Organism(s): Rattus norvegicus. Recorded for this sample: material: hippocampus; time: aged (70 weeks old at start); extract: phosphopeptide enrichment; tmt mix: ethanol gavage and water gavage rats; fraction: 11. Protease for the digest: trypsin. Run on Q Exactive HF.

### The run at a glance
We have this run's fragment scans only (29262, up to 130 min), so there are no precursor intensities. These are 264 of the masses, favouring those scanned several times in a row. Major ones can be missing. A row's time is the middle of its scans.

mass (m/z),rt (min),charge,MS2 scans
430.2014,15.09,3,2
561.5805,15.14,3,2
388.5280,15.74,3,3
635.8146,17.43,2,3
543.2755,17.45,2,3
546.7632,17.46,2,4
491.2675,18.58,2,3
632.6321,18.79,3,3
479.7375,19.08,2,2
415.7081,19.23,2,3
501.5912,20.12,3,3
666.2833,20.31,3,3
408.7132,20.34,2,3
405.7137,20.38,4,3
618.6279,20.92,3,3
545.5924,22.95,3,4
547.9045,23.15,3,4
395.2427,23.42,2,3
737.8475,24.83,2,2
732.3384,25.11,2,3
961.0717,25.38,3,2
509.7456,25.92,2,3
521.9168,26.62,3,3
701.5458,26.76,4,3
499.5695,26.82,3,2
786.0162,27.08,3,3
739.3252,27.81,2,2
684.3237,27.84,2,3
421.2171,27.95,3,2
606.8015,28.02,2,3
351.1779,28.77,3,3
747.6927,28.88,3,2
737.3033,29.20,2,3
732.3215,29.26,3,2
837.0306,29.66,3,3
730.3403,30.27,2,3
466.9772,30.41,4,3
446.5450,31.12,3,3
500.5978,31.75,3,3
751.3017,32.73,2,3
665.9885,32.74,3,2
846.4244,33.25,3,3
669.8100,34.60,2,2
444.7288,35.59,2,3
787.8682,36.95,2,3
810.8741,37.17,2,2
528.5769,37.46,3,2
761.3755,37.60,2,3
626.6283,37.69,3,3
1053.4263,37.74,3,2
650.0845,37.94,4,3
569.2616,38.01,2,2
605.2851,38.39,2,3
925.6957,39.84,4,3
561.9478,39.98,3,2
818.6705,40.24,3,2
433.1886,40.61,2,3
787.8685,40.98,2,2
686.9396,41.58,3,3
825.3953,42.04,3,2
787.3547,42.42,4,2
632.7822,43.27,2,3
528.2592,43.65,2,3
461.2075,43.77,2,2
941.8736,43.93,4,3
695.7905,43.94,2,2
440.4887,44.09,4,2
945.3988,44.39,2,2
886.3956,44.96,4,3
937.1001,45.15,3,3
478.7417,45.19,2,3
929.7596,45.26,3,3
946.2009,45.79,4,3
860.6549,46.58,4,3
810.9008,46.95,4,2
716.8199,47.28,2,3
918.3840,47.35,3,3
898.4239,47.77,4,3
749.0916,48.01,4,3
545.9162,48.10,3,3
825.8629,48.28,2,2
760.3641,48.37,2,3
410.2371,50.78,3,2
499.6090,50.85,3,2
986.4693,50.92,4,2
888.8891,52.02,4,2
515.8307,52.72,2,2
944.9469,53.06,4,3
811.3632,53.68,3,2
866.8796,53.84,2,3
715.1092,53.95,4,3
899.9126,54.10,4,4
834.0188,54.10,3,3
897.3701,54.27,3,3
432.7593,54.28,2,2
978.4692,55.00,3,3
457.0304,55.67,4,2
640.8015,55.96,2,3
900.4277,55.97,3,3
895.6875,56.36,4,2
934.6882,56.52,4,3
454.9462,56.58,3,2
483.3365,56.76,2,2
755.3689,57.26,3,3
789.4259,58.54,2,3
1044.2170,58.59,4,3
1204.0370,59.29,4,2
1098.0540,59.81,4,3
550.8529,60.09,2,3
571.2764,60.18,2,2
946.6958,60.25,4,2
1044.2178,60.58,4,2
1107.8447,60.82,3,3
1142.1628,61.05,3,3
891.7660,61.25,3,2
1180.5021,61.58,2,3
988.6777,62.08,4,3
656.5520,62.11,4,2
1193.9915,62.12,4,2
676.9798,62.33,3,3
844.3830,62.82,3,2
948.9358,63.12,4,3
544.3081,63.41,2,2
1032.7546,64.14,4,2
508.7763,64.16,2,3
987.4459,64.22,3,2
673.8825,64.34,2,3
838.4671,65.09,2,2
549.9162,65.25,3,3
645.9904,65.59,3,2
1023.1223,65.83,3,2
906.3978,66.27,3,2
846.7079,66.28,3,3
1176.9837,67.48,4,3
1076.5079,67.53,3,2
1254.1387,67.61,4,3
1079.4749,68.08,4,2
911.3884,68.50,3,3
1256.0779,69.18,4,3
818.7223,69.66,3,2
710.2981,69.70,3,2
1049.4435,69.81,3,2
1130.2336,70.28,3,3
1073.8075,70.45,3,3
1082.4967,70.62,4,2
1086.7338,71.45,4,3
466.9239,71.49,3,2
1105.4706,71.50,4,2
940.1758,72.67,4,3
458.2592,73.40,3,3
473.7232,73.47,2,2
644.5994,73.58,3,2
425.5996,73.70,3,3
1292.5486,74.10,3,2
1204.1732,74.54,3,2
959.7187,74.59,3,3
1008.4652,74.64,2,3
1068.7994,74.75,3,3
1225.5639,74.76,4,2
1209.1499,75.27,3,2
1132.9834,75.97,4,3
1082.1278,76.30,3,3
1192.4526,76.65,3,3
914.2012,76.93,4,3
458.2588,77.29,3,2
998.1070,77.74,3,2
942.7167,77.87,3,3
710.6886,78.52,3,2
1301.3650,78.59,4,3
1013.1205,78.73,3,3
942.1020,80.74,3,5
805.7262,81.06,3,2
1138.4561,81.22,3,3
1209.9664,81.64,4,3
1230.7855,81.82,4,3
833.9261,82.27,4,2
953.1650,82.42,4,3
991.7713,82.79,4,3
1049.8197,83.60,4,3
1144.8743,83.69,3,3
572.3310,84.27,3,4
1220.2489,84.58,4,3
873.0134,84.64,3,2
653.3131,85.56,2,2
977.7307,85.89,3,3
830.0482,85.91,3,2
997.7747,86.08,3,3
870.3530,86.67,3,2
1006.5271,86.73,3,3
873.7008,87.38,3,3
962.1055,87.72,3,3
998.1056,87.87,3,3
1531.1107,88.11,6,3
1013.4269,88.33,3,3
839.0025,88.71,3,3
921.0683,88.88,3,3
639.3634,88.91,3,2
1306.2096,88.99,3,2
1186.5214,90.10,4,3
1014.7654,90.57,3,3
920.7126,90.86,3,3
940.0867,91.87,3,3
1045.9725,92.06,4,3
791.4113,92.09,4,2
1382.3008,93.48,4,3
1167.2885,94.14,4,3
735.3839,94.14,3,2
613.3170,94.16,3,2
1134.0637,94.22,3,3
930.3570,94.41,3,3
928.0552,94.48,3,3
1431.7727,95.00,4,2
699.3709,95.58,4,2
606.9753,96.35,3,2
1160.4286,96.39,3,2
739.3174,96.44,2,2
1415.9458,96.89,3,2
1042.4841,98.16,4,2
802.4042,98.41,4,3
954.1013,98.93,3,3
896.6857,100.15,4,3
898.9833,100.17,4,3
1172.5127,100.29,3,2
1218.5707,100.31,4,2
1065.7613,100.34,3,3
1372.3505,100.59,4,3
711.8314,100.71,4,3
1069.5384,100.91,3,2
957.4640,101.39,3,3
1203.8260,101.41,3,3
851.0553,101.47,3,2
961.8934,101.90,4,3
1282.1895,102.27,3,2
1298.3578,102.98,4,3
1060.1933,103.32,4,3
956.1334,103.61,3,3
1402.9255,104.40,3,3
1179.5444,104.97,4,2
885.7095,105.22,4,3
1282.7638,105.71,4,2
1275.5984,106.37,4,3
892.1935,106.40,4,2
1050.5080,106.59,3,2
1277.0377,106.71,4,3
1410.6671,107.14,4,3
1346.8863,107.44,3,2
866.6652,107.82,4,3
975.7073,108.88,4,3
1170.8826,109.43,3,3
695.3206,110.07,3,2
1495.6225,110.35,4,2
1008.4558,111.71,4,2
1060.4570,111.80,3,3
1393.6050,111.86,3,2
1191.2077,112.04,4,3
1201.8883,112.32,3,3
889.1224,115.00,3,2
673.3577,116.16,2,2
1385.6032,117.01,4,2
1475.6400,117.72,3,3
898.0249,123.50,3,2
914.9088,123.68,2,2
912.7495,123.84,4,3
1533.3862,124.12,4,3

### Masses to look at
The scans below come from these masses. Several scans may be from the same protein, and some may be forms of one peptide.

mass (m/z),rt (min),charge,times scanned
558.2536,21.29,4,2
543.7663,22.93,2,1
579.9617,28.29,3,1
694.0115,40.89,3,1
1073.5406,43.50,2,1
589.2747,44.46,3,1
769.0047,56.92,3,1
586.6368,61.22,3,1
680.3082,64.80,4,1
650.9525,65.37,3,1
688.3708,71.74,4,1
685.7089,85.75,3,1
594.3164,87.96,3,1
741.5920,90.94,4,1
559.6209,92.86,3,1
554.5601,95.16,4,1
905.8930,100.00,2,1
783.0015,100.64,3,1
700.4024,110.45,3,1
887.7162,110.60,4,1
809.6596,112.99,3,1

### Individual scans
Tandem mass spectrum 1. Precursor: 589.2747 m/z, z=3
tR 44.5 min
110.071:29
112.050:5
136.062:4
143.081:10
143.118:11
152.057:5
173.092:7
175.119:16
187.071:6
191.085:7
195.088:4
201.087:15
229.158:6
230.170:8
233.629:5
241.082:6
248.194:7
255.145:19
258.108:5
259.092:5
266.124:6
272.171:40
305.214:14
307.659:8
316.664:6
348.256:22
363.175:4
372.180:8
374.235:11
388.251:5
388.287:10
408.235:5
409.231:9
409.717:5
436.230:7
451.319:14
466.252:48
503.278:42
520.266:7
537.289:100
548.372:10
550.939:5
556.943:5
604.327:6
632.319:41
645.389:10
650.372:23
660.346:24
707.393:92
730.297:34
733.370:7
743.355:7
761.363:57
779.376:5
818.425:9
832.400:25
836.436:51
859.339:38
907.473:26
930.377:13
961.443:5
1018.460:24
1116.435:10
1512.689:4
Peak assignments: {"imm(H)": 110.07, "int EA-CO": 173.09, "y1": 175.12, "int EG": 187.07, "int GH": 195.09, "int EA": 201.09, "y4^2+": 233.63, "int EE-H2O": 241.08, "y2-NH3": 255.15, "int AEG": 258.11, "int EE": 259.09, "int AGH": 266.12, "y2": 272.17, "tag ion": 305.21, "int AGHP": 363.18, "y3": 409.23, "y8-H2O^2+": 409.72, "y4": 466.25, "b2-H3PO4": 503.28, "y5-NH3": 520.27, "y5": 537.29, "b3-H3PO4": 632.32, "y6": 650.37, "y7": 707.39, "b3": 730.30, "b4-H3PO4": 761.36, "y8-H2O": 818.43, "b5-H3PO4": 832.40, "y8": 836.44, "b4": 859.34, "y9": 907.47, "b5": 930.38, "b6-H3PO4": 961.44, "b7-H3PO4": 1018.46, "b7": 1116.44}
Peptide candidates: {"(+304.21)-S(+79.97)EEEAEGLAGHPR": 0.99}

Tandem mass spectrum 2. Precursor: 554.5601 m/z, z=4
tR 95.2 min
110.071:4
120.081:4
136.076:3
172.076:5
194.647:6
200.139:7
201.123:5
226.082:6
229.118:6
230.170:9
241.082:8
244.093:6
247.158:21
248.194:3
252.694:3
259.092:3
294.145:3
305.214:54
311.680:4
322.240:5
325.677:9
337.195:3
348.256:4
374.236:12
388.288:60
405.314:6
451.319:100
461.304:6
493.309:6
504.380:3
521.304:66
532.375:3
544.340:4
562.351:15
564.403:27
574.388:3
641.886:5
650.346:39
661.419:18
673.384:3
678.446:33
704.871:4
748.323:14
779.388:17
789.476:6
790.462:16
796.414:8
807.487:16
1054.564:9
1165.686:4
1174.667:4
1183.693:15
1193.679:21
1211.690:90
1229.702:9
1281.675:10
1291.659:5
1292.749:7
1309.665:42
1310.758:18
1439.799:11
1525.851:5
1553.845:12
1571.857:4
Peak assignments: {"imm(F)": 120.08, "int VE-CO": 201.12, "int EN-H2O": 226.08, "int VE": 229.12, "int EE-H2O": 241.08, "int EN": 244.09, "int EE": 259.09, "tag ion": 305.21, "y1": 451.32, "int K(+304.21)V-CO": 504.38, "b2-H3PO4": 521.30, "int K(+304.21)V": 532.38, "int EK(+304.21)-H2O": 544.34, "int EK(+304.21)": 562.35, "y2": 564.40, "b3-H3PO4": 650.35, "y3-NH3": 661.42, "y3": 678.45, "b6^2+": 704.87, "b3": 748.32, "b4-H3PO4": 779.39, "y4-H2O": 789.48, "y4-NH3": 790.46, "y4": 807.49, "b5-H3PO4": 1211.69, "a5": 1281.68, "b5-H2O": 1291.66, "b5": 1309.67, "b6-H3PO4": 1310.76, "b7-H3PO4": 1439.80, "b8-H3PO4": 1553.85}
Peptide candidates: {"(+304.21)-S(+79.97)FEEK(+304.21)VENLK(+304.21)": 0.99}

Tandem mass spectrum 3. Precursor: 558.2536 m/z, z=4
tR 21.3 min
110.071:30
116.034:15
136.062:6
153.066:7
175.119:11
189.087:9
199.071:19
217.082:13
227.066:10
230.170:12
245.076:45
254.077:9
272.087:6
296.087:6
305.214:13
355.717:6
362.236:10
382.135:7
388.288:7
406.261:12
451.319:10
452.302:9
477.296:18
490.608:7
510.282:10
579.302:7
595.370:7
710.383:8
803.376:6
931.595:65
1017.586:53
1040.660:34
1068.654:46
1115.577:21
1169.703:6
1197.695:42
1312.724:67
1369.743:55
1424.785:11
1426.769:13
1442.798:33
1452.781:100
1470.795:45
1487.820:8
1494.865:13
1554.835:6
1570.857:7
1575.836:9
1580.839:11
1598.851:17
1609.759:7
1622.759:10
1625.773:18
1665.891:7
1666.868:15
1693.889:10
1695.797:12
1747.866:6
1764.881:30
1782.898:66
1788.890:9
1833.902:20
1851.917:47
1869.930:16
Peak assignments: {"imm(H)": 110.07, "y1-H2O": 116.03, "int SE-CO": 189.09, "int SE-H2O": 199.07, "int SE": 217.08, "y2-H2O": 245.08, "tag ion": 305.21, "b1": 362.24, "int HED": 382.14, "b3": 931.60, "a4": 1040.66, "b4": 1068.65, "a5": 1169.70, "b5": 1197.70, "b6": 1312.72, "b7": 1369.74, "a8": 1442.80, "b8-H2O": 1452.78, "b8": 1470.80, "a9": 1570.86, "b9-H2O": 1580.84, "b9": 1598.85, "b11-H3PO4": 1782.90, "b12-H3PO4": 1869.93}
Peptide candidates: {"(+304.21)-GHK(+304.21)HEDGTQS(+79.97)DSED": 0.65, "(+304.21)-GHK(+304.21)HEDGTQSDS(+79.97)ED": 0.25}

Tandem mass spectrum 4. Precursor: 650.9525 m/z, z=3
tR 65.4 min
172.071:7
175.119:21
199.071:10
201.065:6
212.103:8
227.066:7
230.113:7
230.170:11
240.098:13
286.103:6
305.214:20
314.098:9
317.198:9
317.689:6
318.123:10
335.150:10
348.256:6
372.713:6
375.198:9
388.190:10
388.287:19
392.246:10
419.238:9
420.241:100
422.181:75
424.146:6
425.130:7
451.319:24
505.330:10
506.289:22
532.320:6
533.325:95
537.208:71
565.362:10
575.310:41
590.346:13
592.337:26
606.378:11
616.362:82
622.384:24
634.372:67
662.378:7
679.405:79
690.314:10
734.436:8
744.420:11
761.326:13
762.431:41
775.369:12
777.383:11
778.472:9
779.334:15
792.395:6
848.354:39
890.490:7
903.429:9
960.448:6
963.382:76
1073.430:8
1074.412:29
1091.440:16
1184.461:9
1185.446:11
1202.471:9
Peak assignments: {"y1": 175.12, "int TQ-H2O": 212.10, "int TQ": 230.11, "tag ion": 305.21, "y2-NH3": 318.12, "y2": 335.15, "a1": 392.25, "b1": 420.24, "y3": 422.18, "a2": 505.33, "b2": 533.33, "y4": 537.21, "a3": 606.38, "b3-H2O": 616.36, "b3": 634.37, "a4": 734.44, "b4-H2O": 744.42, "y6-H2O": 761.33, "b4": 762.43, "y6": 779.33, "y7-H3PO4": 848.35, "b5": 890.49, "y8-H3PO4": 963.38, "y9-H3PO4": 1091.44}
Peptide candidates: {"(+304.21)-DLTQQDS(+79.97)ELDSC(+57.02)R": 0.99}

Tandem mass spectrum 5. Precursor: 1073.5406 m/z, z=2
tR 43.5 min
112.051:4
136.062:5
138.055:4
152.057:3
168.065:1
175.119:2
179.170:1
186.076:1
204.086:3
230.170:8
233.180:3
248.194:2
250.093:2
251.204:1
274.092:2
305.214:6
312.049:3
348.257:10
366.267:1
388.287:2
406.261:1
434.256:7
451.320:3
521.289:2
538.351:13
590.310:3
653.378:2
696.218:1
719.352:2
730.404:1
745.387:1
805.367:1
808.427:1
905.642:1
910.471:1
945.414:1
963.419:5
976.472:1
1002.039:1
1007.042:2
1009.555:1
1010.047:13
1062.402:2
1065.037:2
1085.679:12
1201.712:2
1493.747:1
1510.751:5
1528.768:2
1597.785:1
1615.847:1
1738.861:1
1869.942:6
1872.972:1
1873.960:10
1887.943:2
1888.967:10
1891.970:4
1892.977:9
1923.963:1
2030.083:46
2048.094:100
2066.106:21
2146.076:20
Peak assignments: {"tag ion": 305.21, "a1": 406.26, "b1": 434.26, "y1": 451.32, "b2": 521.29, "y2": 538.35, "b3-H3PO4": 590.31, "y3": 653.38, "b4-H3PO4": 719.35, "b6-H3PO4": 963.42, "y4": 1085.68, "b8-H3PO4": 1510.75, "b9-H3PO4": 1597.79, "precursor": 2146.08}
Peptide candidates: {"(+304.21)-ESS(+79.97)EEDK(+304.21)DSK(+304.21)": 0.85}

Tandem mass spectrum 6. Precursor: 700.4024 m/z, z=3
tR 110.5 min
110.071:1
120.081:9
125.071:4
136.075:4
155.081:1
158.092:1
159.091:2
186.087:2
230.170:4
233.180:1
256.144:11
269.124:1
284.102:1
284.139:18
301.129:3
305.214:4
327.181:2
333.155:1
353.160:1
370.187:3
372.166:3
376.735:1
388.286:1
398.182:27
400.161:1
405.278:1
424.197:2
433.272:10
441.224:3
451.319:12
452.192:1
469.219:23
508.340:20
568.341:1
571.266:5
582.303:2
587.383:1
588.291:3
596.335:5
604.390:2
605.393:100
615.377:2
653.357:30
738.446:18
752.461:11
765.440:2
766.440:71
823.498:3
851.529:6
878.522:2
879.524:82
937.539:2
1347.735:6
Peak assignments: {"imm(F)": 120.08, "imm(Y)": 136.08, "int PG": 155.08, "int NA-CO": 158.09, "imm(W)": 159.09, "int NA": 186.09, "int PW-CO": 256.14, "int PW": 284.14, "int WN": 301.13, "tag ion": 305.21, "int NAF": 333.16, "int WNA": 372.17, "y4^2+": 376.74, "int PWN": 398.18, "a1": 405.28, "b1": 433.27, "y1": 451.32, "int PWNA": 469.22, "y2": 508.34, "a2": 568.34, "y3-H2O": 587.38, "b2": 596.34, "y3": 605.39, "b3": 653.36, "a4": 738.45, "y4": 752.46, "b4": 766.44, "y5": 823.50, "a5": 851.53, "b5": 879.52, "y6": 937.54, "b9": 1347.74}
Peptide candidates: {"(+304.21)-QYGIIPWNAFPGK(+304.21)": 0.99}

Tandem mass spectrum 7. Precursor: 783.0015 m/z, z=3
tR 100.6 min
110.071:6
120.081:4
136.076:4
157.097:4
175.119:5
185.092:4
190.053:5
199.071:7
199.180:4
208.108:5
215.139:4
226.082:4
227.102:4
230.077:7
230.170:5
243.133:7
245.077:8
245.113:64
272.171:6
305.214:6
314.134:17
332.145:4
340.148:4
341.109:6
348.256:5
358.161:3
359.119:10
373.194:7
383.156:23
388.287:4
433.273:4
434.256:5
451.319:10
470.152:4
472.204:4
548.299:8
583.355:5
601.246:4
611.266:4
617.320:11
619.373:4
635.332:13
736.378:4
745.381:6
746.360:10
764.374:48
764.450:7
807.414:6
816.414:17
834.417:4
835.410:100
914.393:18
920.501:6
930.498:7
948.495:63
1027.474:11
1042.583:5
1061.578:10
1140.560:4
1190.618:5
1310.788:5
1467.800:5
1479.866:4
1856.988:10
Peak assignments: {"y2-H2O": 227.10, "y2": 245.11, "tag ion": 305.21, "y3-H2O": 314.13, "y3": 332.15, "int DEL-H2O": 340.15, "int END-H2O": 341.11, "int DEL": 358.16, "int END": 359.12, "b1": 433.27, "int IEND": 472.20, "b4-H3PO4": 745.38, "b5-H3PO4": 816.41, "b5": 914.39, "b6": 1027.47, "b7-H3PO4": 1042.58, "b7": 1140.56}
Peptide candidates: {"(+304.21)-QNS(+79.97)EALIENDELDC(+57.02)SPE": 0.90}

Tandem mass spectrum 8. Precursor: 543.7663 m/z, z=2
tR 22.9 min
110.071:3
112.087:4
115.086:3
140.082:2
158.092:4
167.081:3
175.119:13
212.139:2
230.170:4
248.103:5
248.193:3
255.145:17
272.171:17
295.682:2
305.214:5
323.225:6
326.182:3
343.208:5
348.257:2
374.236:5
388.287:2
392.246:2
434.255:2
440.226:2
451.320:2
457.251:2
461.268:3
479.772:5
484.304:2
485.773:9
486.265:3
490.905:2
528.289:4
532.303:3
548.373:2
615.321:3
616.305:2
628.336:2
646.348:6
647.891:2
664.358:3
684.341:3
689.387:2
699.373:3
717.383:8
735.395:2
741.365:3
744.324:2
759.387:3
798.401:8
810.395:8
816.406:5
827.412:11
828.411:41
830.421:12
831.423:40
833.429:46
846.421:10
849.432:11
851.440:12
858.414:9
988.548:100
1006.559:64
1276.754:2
Peak assignments: {"imm(R-NH3)": 112.09, "y1-NH3": 158.09, "y1": 175.12, "y2-NH3": 255.15, "y2": 272.17, "tag ion": 305.21, "y3-NH3": 326.18, "y3": 343.21, "y4-NH3": 440.23, "y4": 457.25, "b2-H3PO4": 461.27, "y5": 528.29, "b3-H3PO4": 532.30, "y6": 615.32, "b4-H3PO4": 646.35, "b5-H3PO4": 717.38, "b4": 744.32}
Peptide candidates: {"(+304.21)-S(+79.97)SANAPR": 0.60, "(+304.21)-SS(+79.97)ANAPR": 0.40}

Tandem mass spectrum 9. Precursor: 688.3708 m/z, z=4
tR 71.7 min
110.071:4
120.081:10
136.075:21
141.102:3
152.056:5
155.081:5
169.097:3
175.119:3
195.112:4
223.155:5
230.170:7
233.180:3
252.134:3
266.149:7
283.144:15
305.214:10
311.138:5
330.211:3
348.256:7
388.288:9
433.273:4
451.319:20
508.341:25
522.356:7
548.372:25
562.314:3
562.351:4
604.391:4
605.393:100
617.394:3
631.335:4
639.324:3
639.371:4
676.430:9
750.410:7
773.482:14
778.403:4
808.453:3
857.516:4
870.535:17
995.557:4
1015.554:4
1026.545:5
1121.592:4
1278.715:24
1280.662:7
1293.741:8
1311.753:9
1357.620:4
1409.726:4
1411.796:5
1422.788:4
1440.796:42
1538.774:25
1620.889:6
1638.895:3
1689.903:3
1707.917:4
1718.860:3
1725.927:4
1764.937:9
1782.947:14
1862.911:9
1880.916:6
Peak assignments: {"imm(F)": 120.08, "int PA-CO": 141.10, "int GP": 155.08, "int PA": 169.10, "int PP": 195.11, "int GPP": 252.13, "int PPA": 266.15, "tag ion": 305.21, "b1": 433.27, "y1": 451.32, "y2": 508.34, "b2": 562.31, "int K(+304.21)E": 562.35, "y3": 605.39, "b3-H3PO4": 631.34, "y4": 676.43, "y5": 773.48, "b4-H3PO4": 778.40, "y6": 870.54, "b6-H3PO4": 1311.75, "b6": 1409.73, "b7-H3PO4": 1440.80, "b7": 1538.77, "b9-H3PO4": 1638.90, "b9-H2O": 1718.86, "b10-H3PO4": 1725.93, "b11-H3PO4": 1782.95, "b11-H2O": 1862.91, "b11": 1880.92}
Peptide candidates: {"(+304.21)-QES(+79.97)FTK(+304.21)EPTSGPPAPGK(+304.21)": 0.95}

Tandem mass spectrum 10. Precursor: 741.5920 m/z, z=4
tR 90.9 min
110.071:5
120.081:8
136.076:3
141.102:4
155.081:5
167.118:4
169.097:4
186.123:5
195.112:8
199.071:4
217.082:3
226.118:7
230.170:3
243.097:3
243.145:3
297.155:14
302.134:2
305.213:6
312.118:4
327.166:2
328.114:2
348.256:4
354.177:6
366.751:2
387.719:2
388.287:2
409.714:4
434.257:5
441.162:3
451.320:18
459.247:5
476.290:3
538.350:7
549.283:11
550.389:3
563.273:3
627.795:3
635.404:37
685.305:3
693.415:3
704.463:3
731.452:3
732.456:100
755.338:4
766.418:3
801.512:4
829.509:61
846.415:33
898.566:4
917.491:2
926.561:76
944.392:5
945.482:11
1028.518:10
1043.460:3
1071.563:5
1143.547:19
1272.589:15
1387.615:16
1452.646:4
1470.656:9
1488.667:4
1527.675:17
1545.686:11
Peak assignments: {"int PA-CO": 141.10, "int GP": 155.08, "int PP-CO": 167.12, "int PA": 169.10, "int PP": 195.11, "int DT-H2O": 199.07, "int DT": 217.08, "int QP": 226.12, "int PAQ": 297.16, "tag ion": 305.21, "int TGPA": 327.17, "int GPAQ": 354.18, "b1": 434.26, "y1": 451.32, "y2": 538.35, "b2": 549.28, "y3": 635.40, "y4": 732.46, "y5": 829.51, "b5-H3PO4": 846.42, "y6": 926.56, "b5": 944.39, "b6-H3PO4": 945.48, "b6": 1043.46}
Peptide candidates: {"(+304.21)-EDLS(+79.97)DVT(+79.97)DEDTGPAQPPPPSK(+304.21)": 0.50, "(+304.21)-EDLS(+79.97)DVTDEDT(+79.97)GPAQPPPPSK(+304.21)": 0.45}

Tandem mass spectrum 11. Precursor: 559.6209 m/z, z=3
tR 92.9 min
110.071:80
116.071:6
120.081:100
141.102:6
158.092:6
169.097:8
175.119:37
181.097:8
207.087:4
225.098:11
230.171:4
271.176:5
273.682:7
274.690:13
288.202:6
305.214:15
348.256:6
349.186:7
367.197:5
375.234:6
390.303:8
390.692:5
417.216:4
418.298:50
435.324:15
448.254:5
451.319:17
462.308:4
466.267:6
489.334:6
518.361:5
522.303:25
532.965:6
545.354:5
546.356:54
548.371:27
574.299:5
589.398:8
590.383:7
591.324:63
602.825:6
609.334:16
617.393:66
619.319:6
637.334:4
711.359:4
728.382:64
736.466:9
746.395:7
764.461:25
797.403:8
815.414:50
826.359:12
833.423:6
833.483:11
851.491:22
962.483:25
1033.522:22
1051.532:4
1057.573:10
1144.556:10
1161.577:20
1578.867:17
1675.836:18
Peak assignments: {"imm(H)": 110.07, "imm(F)": 120.08, "y1-NH3": 158.09, "y1": 175.12, "int SH-H2O": 207.09, "int SH": 225.10, "y2-NH3": 271.18, "y2": 288.20, "tag ion": 305.21, "y3": 375.23, "a1": 390.30, "b1": 418.30, "a2": 518.36, "y4": 522.30, "b2": 546.36, "a3": 589.40, "y5-H3PO4": 591.32, "b8-H3PO4^2+": 602.83, "b3": 617.39, "y6-H3PO4": 728.38, "a4": 736.47, "b4": 764.46, "y7-H3PO4": 815.41, "y6": 826.36, "b5-H2O": 833.48, "b5": 851.49, "y8-H3PO4": 962.48, "y9-H3PO4": 1033.52, "b7-H3PO4": 1057.57, "y10-H3PO4": 1161.58}
Peptide candidates: {"(+304.21)-LQAFSHS(+79.97)FSIR": 0.99}

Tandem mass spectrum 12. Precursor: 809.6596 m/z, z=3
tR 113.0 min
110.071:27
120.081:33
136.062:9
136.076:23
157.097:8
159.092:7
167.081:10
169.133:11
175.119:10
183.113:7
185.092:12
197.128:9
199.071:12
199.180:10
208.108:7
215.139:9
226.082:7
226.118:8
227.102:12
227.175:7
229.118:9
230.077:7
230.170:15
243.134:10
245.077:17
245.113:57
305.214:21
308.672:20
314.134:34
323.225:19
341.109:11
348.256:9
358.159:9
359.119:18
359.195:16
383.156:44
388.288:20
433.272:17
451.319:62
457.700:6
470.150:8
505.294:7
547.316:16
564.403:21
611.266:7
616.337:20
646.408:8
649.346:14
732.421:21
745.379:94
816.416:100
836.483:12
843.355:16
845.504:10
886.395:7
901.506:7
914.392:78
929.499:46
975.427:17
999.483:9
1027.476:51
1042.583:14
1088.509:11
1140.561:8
Compared with scan 7, this peptide measures about 79.97 Da heavier. Recurring here: scan 7's b1, b5, b6, b7 and y2.
Peak assignments: {"int LI-CO": 199.18, "int IE-CO": 215.14, "y2-H2O": 227.10, "int LI": 227.18, "int LD": 229.12, "int ND": 230.08, "int IE": 243.13, "int DE": 245.08, "y2": 245.11, "tag ion": 305.21, "y3-H3PO4": 314.13, "int END-H2O": 341.11, "int DEL": 358.16, "int END": 359.12, "b1": 433.27, "b2": 547.32, "b3-H3PO4": 616.34, "b4-H3PO4": 745.38, "b5-H3PO4": 816.42, "b4": 843.36, "a5": 886.40, "b5": 914.39, "b6-H3PO4": 929.50, "a6": 999.48, "b6": 1027.48, "b7-H3PO4": 1042.58, "b7": 1140.56}
Peptide candidates: {"(+304.21)-QNS(+79.97)EALIENDELDC(+57.02)S(+79.97)PE": 0.99}

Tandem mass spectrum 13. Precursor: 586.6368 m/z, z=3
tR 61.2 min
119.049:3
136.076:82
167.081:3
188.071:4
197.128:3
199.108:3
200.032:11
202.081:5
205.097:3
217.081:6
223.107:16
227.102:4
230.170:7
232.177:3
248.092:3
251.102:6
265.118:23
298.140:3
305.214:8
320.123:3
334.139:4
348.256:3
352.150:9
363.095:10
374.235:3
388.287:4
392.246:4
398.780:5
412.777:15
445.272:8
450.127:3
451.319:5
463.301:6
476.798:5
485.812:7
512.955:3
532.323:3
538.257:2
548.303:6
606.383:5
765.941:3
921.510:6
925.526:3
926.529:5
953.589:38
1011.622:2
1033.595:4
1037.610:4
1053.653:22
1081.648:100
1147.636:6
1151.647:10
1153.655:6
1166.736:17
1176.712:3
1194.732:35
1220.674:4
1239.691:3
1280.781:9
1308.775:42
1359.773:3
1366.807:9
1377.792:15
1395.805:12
Peak assignments: {"imm(Y)": 136.08, "y1": 200.03, "int NS": 202.08, "int SY-CO": 223.11, "int SY": 251.10, "y2-H3PO4": 265.12, "tag ion": 305.21, "y3-H3PO4": 352.15, "y2": 363.10, "b1": 392.25, "b2^2+": 412.78, "y3": 450.13, "b4-H2O^2+": 532.32, "b3": 953.59, "a4": 1053.65, "b4": 1081.65, "a5": 1166.74, "b5-H2O": 1176.71, "b5": 1194.73, "a6": 1280.78, "b6": 1308.78, "b7-H2O": 1377.79, "b7": 1395.81}
Peptide candidates: {"(+304.21)-SK(+304.21)EQLNSYT(+79.97)": 0.99}

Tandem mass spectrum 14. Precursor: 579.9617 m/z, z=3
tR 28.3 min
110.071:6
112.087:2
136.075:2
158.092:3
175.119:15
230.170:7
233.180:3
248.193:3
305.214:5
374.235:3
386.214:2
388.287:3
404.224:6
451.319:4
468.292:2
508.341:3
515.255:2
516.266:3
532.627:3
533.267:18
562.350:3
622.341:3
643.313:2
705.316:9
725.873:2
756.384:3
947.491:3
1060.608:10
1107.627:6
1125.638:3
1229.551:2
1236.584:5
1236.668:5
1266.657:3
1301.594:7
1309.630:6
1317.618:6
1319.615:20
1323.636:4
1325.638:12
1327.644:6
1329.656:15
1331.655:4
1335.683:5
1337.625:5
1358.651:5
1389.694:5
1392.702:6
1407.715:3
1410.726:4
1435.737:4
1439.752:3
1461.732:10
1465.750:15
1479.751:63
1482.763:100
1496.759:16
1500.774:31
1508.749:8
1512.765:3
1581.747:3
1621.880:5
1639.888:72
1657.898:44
Peak assignments: {"imm(R-NH3)": 112.09, "y1-NH3": 158.09, "y1": 175.12, "tag ion": 305.21, "y3-H2O": 386.21, "y3": 404.22, "b3-H3PO4^2+": 468.29, "y4-H2O": 515.26, "y4": 533.27, "y6": 705.32, "b5-H3PO4": 1107.63, "b6-H3PO4": 1236.67, "y8": 1266.66, "b6-NH3": 1317.62}
Peptide candidates: {"(+304.21)-S(+79.97)K(+304.21)EGDETQR": 0.90}

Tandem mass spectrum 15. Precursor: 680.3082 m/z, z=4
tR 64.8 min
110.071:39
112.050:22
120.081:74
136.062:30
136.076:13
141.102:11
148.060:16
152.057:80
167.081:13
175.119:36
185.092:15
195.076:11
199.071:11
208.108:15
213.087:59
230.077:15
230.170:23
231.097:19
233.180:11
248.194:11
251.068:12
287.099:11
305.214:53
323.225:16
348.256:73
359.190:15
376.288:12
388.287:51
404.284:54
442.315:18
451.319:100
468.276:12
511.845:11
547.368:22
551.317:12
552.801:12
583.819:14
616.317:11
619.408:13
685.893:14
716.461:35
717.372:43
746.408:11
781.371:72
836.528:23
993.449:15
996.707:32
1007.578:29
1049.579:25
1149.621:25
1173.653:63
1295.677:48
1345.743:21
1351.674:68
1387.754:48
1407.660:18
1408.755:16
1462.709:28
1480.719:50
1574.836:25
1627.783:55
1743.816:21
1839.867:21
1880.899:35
Peak assignments: {"imm(F)": 120.08, "y1": 175.12, "tag ion": 305.21, "a1": 376.29, "b1": 404.28, "b2": 551.32, "b4-CH4SO": 717.37, "b4": 781.37, "y4": 836.53, "b6": 993.45, "y7-H3PO4": 1149.62, "y9-H3PO4": 1351.67, "y10-H3PO4": 1480.72, "y11-H3PO4": 1627.78, "y13-H3PO4": 1839.87}
Peptide candidates: {"(+304.21)-VM(+15.99)DDPDFESDES(+79.97)DTQK(+304.21)R": 0.80, "(+304.21)-VM(+15.99)DDPDFES(+79.97)DESDTQK(+304.21)R": 0.15}

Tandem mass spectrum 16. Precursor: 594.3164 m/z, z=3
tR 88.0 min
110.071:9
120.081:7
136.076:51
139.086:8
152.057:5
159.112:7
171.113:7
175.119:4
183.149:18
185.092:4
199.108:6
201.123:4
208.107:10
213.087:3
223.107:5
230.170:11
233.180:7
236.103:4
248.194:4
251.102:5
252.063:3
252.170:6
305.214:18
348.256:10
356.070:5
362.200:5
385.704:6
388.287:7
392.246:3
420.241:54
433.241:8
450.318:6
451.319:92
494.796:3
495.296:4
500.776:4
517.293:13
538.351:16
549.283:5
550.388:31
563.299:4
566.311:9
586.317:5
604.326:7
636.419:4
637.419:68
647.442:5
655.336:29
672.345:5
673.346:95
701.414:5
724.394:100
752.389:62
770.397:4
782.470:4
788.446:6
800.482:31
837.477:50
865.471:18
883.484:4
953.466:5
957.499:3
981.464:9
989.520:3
Peak assignments: {"imm(Y)": 136.08, "int PS": 185.09, "int YS-CO": 223.11, "int YS": 251.10, "tag ion": 305.21, "a1": 392.25, "b1": 420.24, "y1": 451.32, "b2": 517.29, "y2": 550.39, "b3-H2O": 586.32, "b3": 604.33, "y3": 637.42, "y9-H2O^2+": 672.35, "b4-H3PO4": 673.35, "b5-H3PO4": 770.40, "y4-H2O": 782.47, "y4": 800.48, "b6-H3PO4": 883.48, "a6": 953.47, "b6": 981.46}
Peptide candidates: {"(+304.21)-DPSS(+79.97)PLYSVK(+304.21)": 0.98}

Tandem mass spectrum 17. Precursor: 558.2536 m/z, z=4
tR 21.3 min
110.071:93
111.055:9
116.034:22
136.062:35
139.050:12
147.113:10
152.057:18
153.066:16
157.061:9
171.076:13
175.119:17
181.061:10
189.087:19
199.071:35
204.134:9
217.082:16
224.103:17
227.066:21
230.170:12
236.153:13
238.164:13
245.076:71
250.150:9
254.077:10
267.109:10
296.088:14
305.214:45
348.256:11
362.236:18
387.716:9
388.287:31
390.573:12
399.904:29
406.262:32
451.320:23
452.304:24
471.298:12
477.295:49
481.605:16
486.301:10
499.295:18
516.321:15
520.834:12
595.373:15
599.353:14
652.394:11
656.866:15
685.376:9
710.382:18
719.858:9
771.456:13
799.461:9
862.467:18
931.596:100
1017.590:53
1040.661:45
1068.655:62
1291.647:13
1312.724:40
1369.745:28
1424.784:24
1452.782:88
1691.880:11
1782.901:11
Peak assignments: {"imm(H)": 110.07, "y1-H2O": 116.03, "y2-H2O": 245.08, "b2^2+": 250.15, "int HE": 267.11, "tag ion": 305.21, "b1": 362.24, "b5^3+": 399.90, "a2": 471.30, "b2": 499.30, "b5^2+": 599.35, "b6^2+": 656.87, "b7^2+": 685.38, "b3": 931.60, "a4": 1040.66, "b4": 1068.66, "b6": 1312.72, "b7": 1369.75, "b8-H2O": 1452.78, "b11-H2O": 1782.90}
Peptide candidates: {"(+304.21)-GHK(+304.21)HEDGTQSDS(+79.97)ED": 0.50, "(+304.21)-GHK(+304.21)HEDGTQS(+79.97)DSED": 0.35, "(+304.21)-GHK(+304.21)HEDGT(+79.97)QSDSED": 0.15}

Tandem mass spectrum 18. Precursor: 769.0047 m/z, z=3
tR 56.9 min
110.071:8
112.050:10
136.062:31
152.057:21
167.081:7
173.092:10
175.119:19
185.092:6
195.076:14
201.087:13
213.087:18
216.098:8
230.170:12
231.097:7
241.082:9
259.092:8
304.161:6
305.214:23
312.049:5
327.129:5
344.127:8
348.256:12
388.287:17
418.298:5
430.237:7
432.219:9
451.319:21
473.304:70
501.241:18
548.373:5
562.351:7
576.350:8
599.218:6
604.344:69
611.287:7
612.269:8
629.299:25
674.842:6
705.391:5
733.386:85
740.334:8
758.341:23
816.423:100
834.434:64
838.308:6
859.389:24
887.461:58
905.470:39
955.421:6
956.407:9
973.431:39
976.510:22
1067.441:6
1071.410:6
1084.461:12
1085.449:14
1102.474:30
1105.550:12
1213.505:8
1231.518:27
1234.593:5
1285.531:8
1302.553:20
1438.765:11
Peak assignments: {"int TA": 173.09, "y1": 175.12, "int AE": 201.09, "int ET-H2O": 213.09, "int NT": 216.10, "int ET": 231.10, "int EE-H2O": 241.08, "int EE": 259.09, "y2": 304.16, "tag ion": 305.21, "y3": 432.22, "b2": 473.30, "y4-H3PO4": 501.24, "a3": 576.35, "y4": 599.22, "b3": 604.34, "y5-H3PO4": 629.30, "a4": 705.39, "b4": 733.39, "y6-H3PO4": 758.34, "b5-H2O": 816.42, "b5": 834.43, "y6-H2O": 838.31, "y7-H3PO4": 859.39, "b6-H2O": 887.46, "b6": 905.47, "y8-H3PO4": 973.43, "b7": 976.51, "y8": 1071.41, "y9-H3PO4": 1102.47, "b8": 1105.55, "y10-H3PO4": 1231.52, "b9": 1234.59, "y11-H3PO4": 1302.55}
Peptide candidates: {"(+304.21)-PAMETAAEENTEQS(+79.97)QER": 0.99}

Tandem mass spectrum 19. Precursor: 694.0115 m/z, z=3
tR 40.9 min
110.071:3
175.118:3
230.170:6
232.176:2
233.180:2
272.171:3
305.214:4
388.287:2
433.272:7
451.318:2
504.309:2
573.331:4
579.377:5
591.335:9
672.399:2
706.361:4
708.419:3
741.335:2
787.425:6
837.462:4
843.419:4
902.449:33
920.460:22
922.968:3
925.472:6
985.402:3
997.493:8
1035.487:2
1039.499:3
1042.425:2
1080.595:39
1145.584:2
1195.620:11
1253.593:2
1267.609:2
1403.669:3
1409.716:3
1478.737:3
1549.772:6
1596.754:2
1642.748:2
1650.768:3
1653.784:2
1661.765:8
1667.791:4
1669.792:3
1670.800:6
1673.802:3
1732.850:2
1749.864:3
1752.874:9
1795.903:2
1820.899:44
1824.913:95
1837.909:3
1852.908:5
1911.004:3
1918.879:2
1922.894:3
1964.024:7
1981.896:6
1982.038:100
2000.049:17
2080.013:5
Peak assignments: {"tag ion": 305.21, "b1": 433.27, "b2": 504.31, "b3-H3PO4": 573.33, "y3": 579.38, "b4-H3PO4": 672.40, "y4": 708.42, "b5-H3PO4": 787.43, "y5": 837.46, "b6-H3PO4": 902.45, "y7": 1080.60, "b8-H3PO4": 1145.58, "y8": 1195.62, "b10-H3PO4": 1403.67, "y10": 1409.72, "y11-H3PO4": 1478.74, "y12-H3PO4": 1549.77, "precursor": 2080.01}
Peptide candidates: {"(+304.21)-QAS(+79.97)VDDSREEGK(+304.21)A": 0.99}

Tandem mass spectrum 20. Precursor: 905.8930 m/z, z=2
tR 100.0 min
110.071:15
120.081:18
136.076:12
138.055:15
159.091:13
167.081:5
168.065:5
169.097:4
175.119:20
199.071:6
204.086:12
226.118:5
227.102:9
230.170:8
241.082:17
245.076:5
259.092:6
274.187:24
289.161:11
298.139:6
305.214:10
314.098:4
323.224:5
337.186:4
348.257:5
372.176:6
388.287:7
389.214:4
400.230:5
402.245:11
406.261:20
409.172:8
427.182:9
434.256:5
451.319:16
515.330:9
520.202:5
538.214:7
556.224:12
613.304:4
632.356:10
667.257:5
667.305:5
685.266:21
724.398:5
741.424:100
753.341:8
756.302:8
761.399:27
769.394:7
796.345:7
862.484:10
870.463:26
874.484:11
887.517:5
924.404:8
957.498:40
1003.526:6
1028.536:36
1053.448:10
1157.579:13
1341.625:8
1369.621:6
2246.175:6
Peak assignments: {"y1": 175.12, "int EP": 227.10, "b2-H2O": 241.08, "int DE": 245.08, "b2": 259.09, "y2": 289.16, "b3": 372.18, "y3": 402.25, "y4": 515.33, "b5-H3PO4": 556.22, "b6-H3PO4": 685.27, "y6-NH3": 724.40, "y6": 741.42, "b7-H3PO4": 756.30, "y7": 870.46, "y8": 957.50, "y9": 1028.54, "y10": 1157.58, "y12-H3PO4": 1341.63}
Peptide candidates: {"(+42.01)-SELS(+79.97)DEASEPELLNR": 0.99}

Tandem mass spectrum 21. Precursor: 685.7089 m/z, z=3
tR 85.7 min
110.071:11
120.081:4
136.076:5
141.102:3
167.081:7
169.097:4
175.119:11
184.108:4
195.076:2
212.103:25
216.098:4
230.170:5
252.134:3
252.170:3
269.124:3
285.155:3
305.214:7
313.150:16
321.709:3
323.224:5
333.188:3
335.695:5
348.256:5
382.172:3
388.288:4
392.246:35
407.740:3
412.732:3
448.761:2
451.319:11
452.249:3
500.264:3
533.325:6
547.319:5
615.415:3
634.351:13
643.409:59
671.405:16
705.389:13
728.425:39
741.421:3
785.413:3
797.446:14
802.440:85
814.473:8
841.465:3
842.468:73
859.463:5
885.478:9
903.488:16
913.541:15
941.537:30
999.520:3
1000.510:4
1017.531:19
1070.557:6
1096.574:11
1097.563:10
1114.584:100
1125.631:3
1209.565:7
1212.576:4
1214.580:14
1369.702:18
Peak assignments: {"int PA-CO": 141.10, "int PS(-18.01)": 167.08, "int PA": 169.10, "y1": 175.12, "int PN-CO": 184.11, "int PN": 212.10, "int NT": 216.10, "int LGN": 285.16, "tag ion": 305.21, "int PNT": 313.15, "y3": 333.19, "b1": 392.25, "y9^2+": 452.25, "y10-H2O^2+": 500.26, "y5": 547.32, "y6": 634.35, "a4": 643.41, "b4": 671.41, "y7": 705.39, "b5": 728.43, "y8-NH3": 785.41, "y8": 802.44, "a6": 814.47, "b6": 842.47, "y9-H2O": 885.48, "y9": 903.49, "a7": 913.54, "b7": 941.54, "y10-H2O": 999.52, "y10-NH3": 1000.51, "y10": 1017.53, "y11-H2O": 1096.57, "y11-NH3": 1097.56, "y11": 1114.58}
Peptide candidates: {"(+304.21)-SPS(-18.01)LGNVPNTPASTISAR": 0.85}

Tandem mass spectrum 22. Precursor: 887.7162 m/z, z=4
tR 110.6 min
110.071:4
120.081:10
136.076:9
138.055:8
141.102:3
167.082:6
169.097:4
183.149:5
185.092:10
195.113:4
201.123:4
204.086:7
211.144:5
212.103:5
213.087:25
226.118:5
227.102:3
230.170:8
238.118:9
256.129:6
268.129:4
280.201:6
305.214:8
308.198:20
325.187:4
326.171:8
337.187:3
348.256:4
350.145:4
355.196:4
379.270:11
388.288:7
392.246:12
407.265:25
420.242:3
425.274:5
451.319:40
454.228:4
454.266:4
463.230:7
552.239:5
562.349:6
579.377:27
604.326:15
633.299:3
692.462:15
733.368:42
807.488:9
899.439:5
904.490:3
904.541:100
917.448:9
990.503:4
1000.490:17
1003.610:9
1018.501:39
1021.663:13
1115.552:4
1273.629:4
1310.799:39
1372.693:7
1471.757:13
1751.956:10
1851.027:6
Peak assignments: {"int PS-H2O": 167.08, "int PI-CO": 183.15, "int PS": 185.09, "int PP": 195.11, "int TV": 201.12, "int PI": 211.14, "int PN": 212.10, "int PD": 213.09, "int EP": 227.10, "int TPG-H2O": 238.12, "int TPG": 256.13, "tag ion": 305.21, "int PPI": 308.20, "int PNI": 325.19, "int PDI": 326.17, "int PGTV": 355.20, "b1": 392.25, "int PPIV": 407.27, "y1": 451.32, "int PDIQ": 454.23, "int PGTVV": 454.27, "y2-NH3": 562.35, "y2": 579.38, "b3": 604.33, "y3": 692.46, "b4": 733.37, "y4": 807.49, "b6-H2O": 899.44, "y5": 904.54, "b6": 917.45, "a7": 990.50, "b7-H2O": 1000.49, "y6": 1003.61, "b7": 1018.50, "b8": 1115.55, "b10": 1273.63, "y9": 1310.80, "b11": 1372.69, "b12": 1471.76}
Peptide candidates: {"(+304.21)-SPDEPSTPGTVVSS(+79.97)PNISTPPIVPDIQK(+304.21)": 0.65, "(+304.21)-SPDEPSTPGTVVSSPNIST(+79.97)PPIVPDIQK(+304.21)": 0.10, "(+304.21)-SPDEPSTPGTVVSSPNIS(+79.97)TPPIVPDIQK(+304.21)": 0.10, "(+304.21)-SPDEPSTPGTVVS(+79.97)SPNISTPPIVPDIQK(+304.21)": 0.10}

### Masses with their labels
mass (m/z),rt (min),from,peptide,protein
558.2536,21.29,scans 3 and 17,(+304.21)-GHK(+304.21)HEDGTQS(+79.97)DSED (site uncertain),Cep170b
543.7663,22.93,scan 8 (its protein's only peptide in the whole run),(+304.21)-S(+79.97)SANAPR (site uncertain),Srrm3 (rests on one peptide)
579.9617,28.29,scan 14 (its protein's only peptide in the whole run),(+304.21)-S(+79.97)K(+304.21)EGDETQR,Ccdc50 (rests on one peptide)
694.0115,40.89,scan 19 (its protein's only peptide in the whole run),(+304.21)-QAS(+79.97)VDDSREEGK(+304.21)A,Ssh3 (rests on one peptide)
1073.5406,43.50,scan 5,(+304.21)-ESS(+79.97)EEDK(+304.21)DSK(+304.21),Rabl6
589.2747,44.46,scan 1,(+304.21)-S(+79.97)EEEAEGLAGHPR,Rabl6
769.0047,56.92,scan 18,(+304.21)-PAMETAAEENTEQS(+79.97)QER,Gpm6b
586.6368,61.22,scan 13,(+304.21)-SK(+304.21)EQLNSYT(+79.97),Gpm6b
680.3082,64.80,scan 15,(+304.21)-VM(+15.99)DDPDFESDES(+79.97)DTQK(+304.21)R (site uncertain),Rabl6
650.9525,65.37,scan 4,(+304.21)-DLTQQDS(+79.97)ELDSC(+57.02)R,Cep170b
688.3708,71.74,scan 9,(+304.21)-QES(+79.97)FTK(+304.21)EPTSGPPAPGK(+304.21),Cep170b
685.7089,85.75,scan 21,(+304.21)-SPS(-18.01)LGNVPNTPASTISAR,Cep170b
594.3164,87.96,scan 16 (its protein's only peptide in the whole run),(+304.21)-DPSS(+79.97)PLYSVK(+304.21),Ddx25 (rests on one peptide)
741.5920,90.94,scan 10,(+304.21)-EDLS(+79.97)DVT(+79.97)DEDTGPAQPPPPSK(+304.21) (site uncertain),Rabl6
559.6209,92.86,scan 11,(+304.21)-LQAFSHS(+79.97)FSIR,Tpd52
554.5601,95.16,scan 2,(+304.21)-S(+79.97)FEEK(+304.21)VENLK(+304.21),Tpd52
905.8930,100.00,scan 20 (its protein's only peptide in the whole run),(+42.01)-SELS(+79.97)DEASEPELLNR,Anks3 (rests on one peptide)
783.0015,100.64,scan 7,(+304.21)-QNS(+79.97)EALIENDELDC(+57.02)SPE,Slc7a14
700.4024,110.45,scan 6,(+304.21)-QYGIIPWNAFPGK(+304.21),Gpm6b
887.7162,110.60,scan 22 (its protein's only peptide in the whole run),(+304.21)-SPDEPSTPGTVVSS(+79.97)PNISTPPIVPDIQK(+304.21) (site uncertain),Pcf11 (rests on one peptide)
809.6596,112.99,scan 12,(+304.21)-QNS(+79.97)EALIENDELDC(+57.02)S(+79.97)PE,Slc7a14

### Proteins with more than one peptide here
- Scans 1, 5, 10 and 15: 4 peptides of Rab-like protein 6 (Rabl6, A6JT87). These scans cover residues 475-487, 572-588, 596-616 and 642-651 of its 731 residues.
- Scans 2 and 11: 2 peptides of Tumor protein D52 (Tpd52, A0ABK0LBP7). These scans cover residues 268-278 and 297-306 of its 346 residues.
- Scans 3, 4, 9, 17 and 21: 4 peptides of Centrosomal protein 170B (Cep170b, D4A1G8). These scans cover residues 197-209, 351-364, 860-876 and 1347-1364 of its 1575 residues.
- Scans 6, 13 and 18: 3 peptides of Glycoprotein m6b (Gpm6b, A0A0G2JZB8). These scans cover residues 3-19, 231-243 and 320-328 of its 328 residues.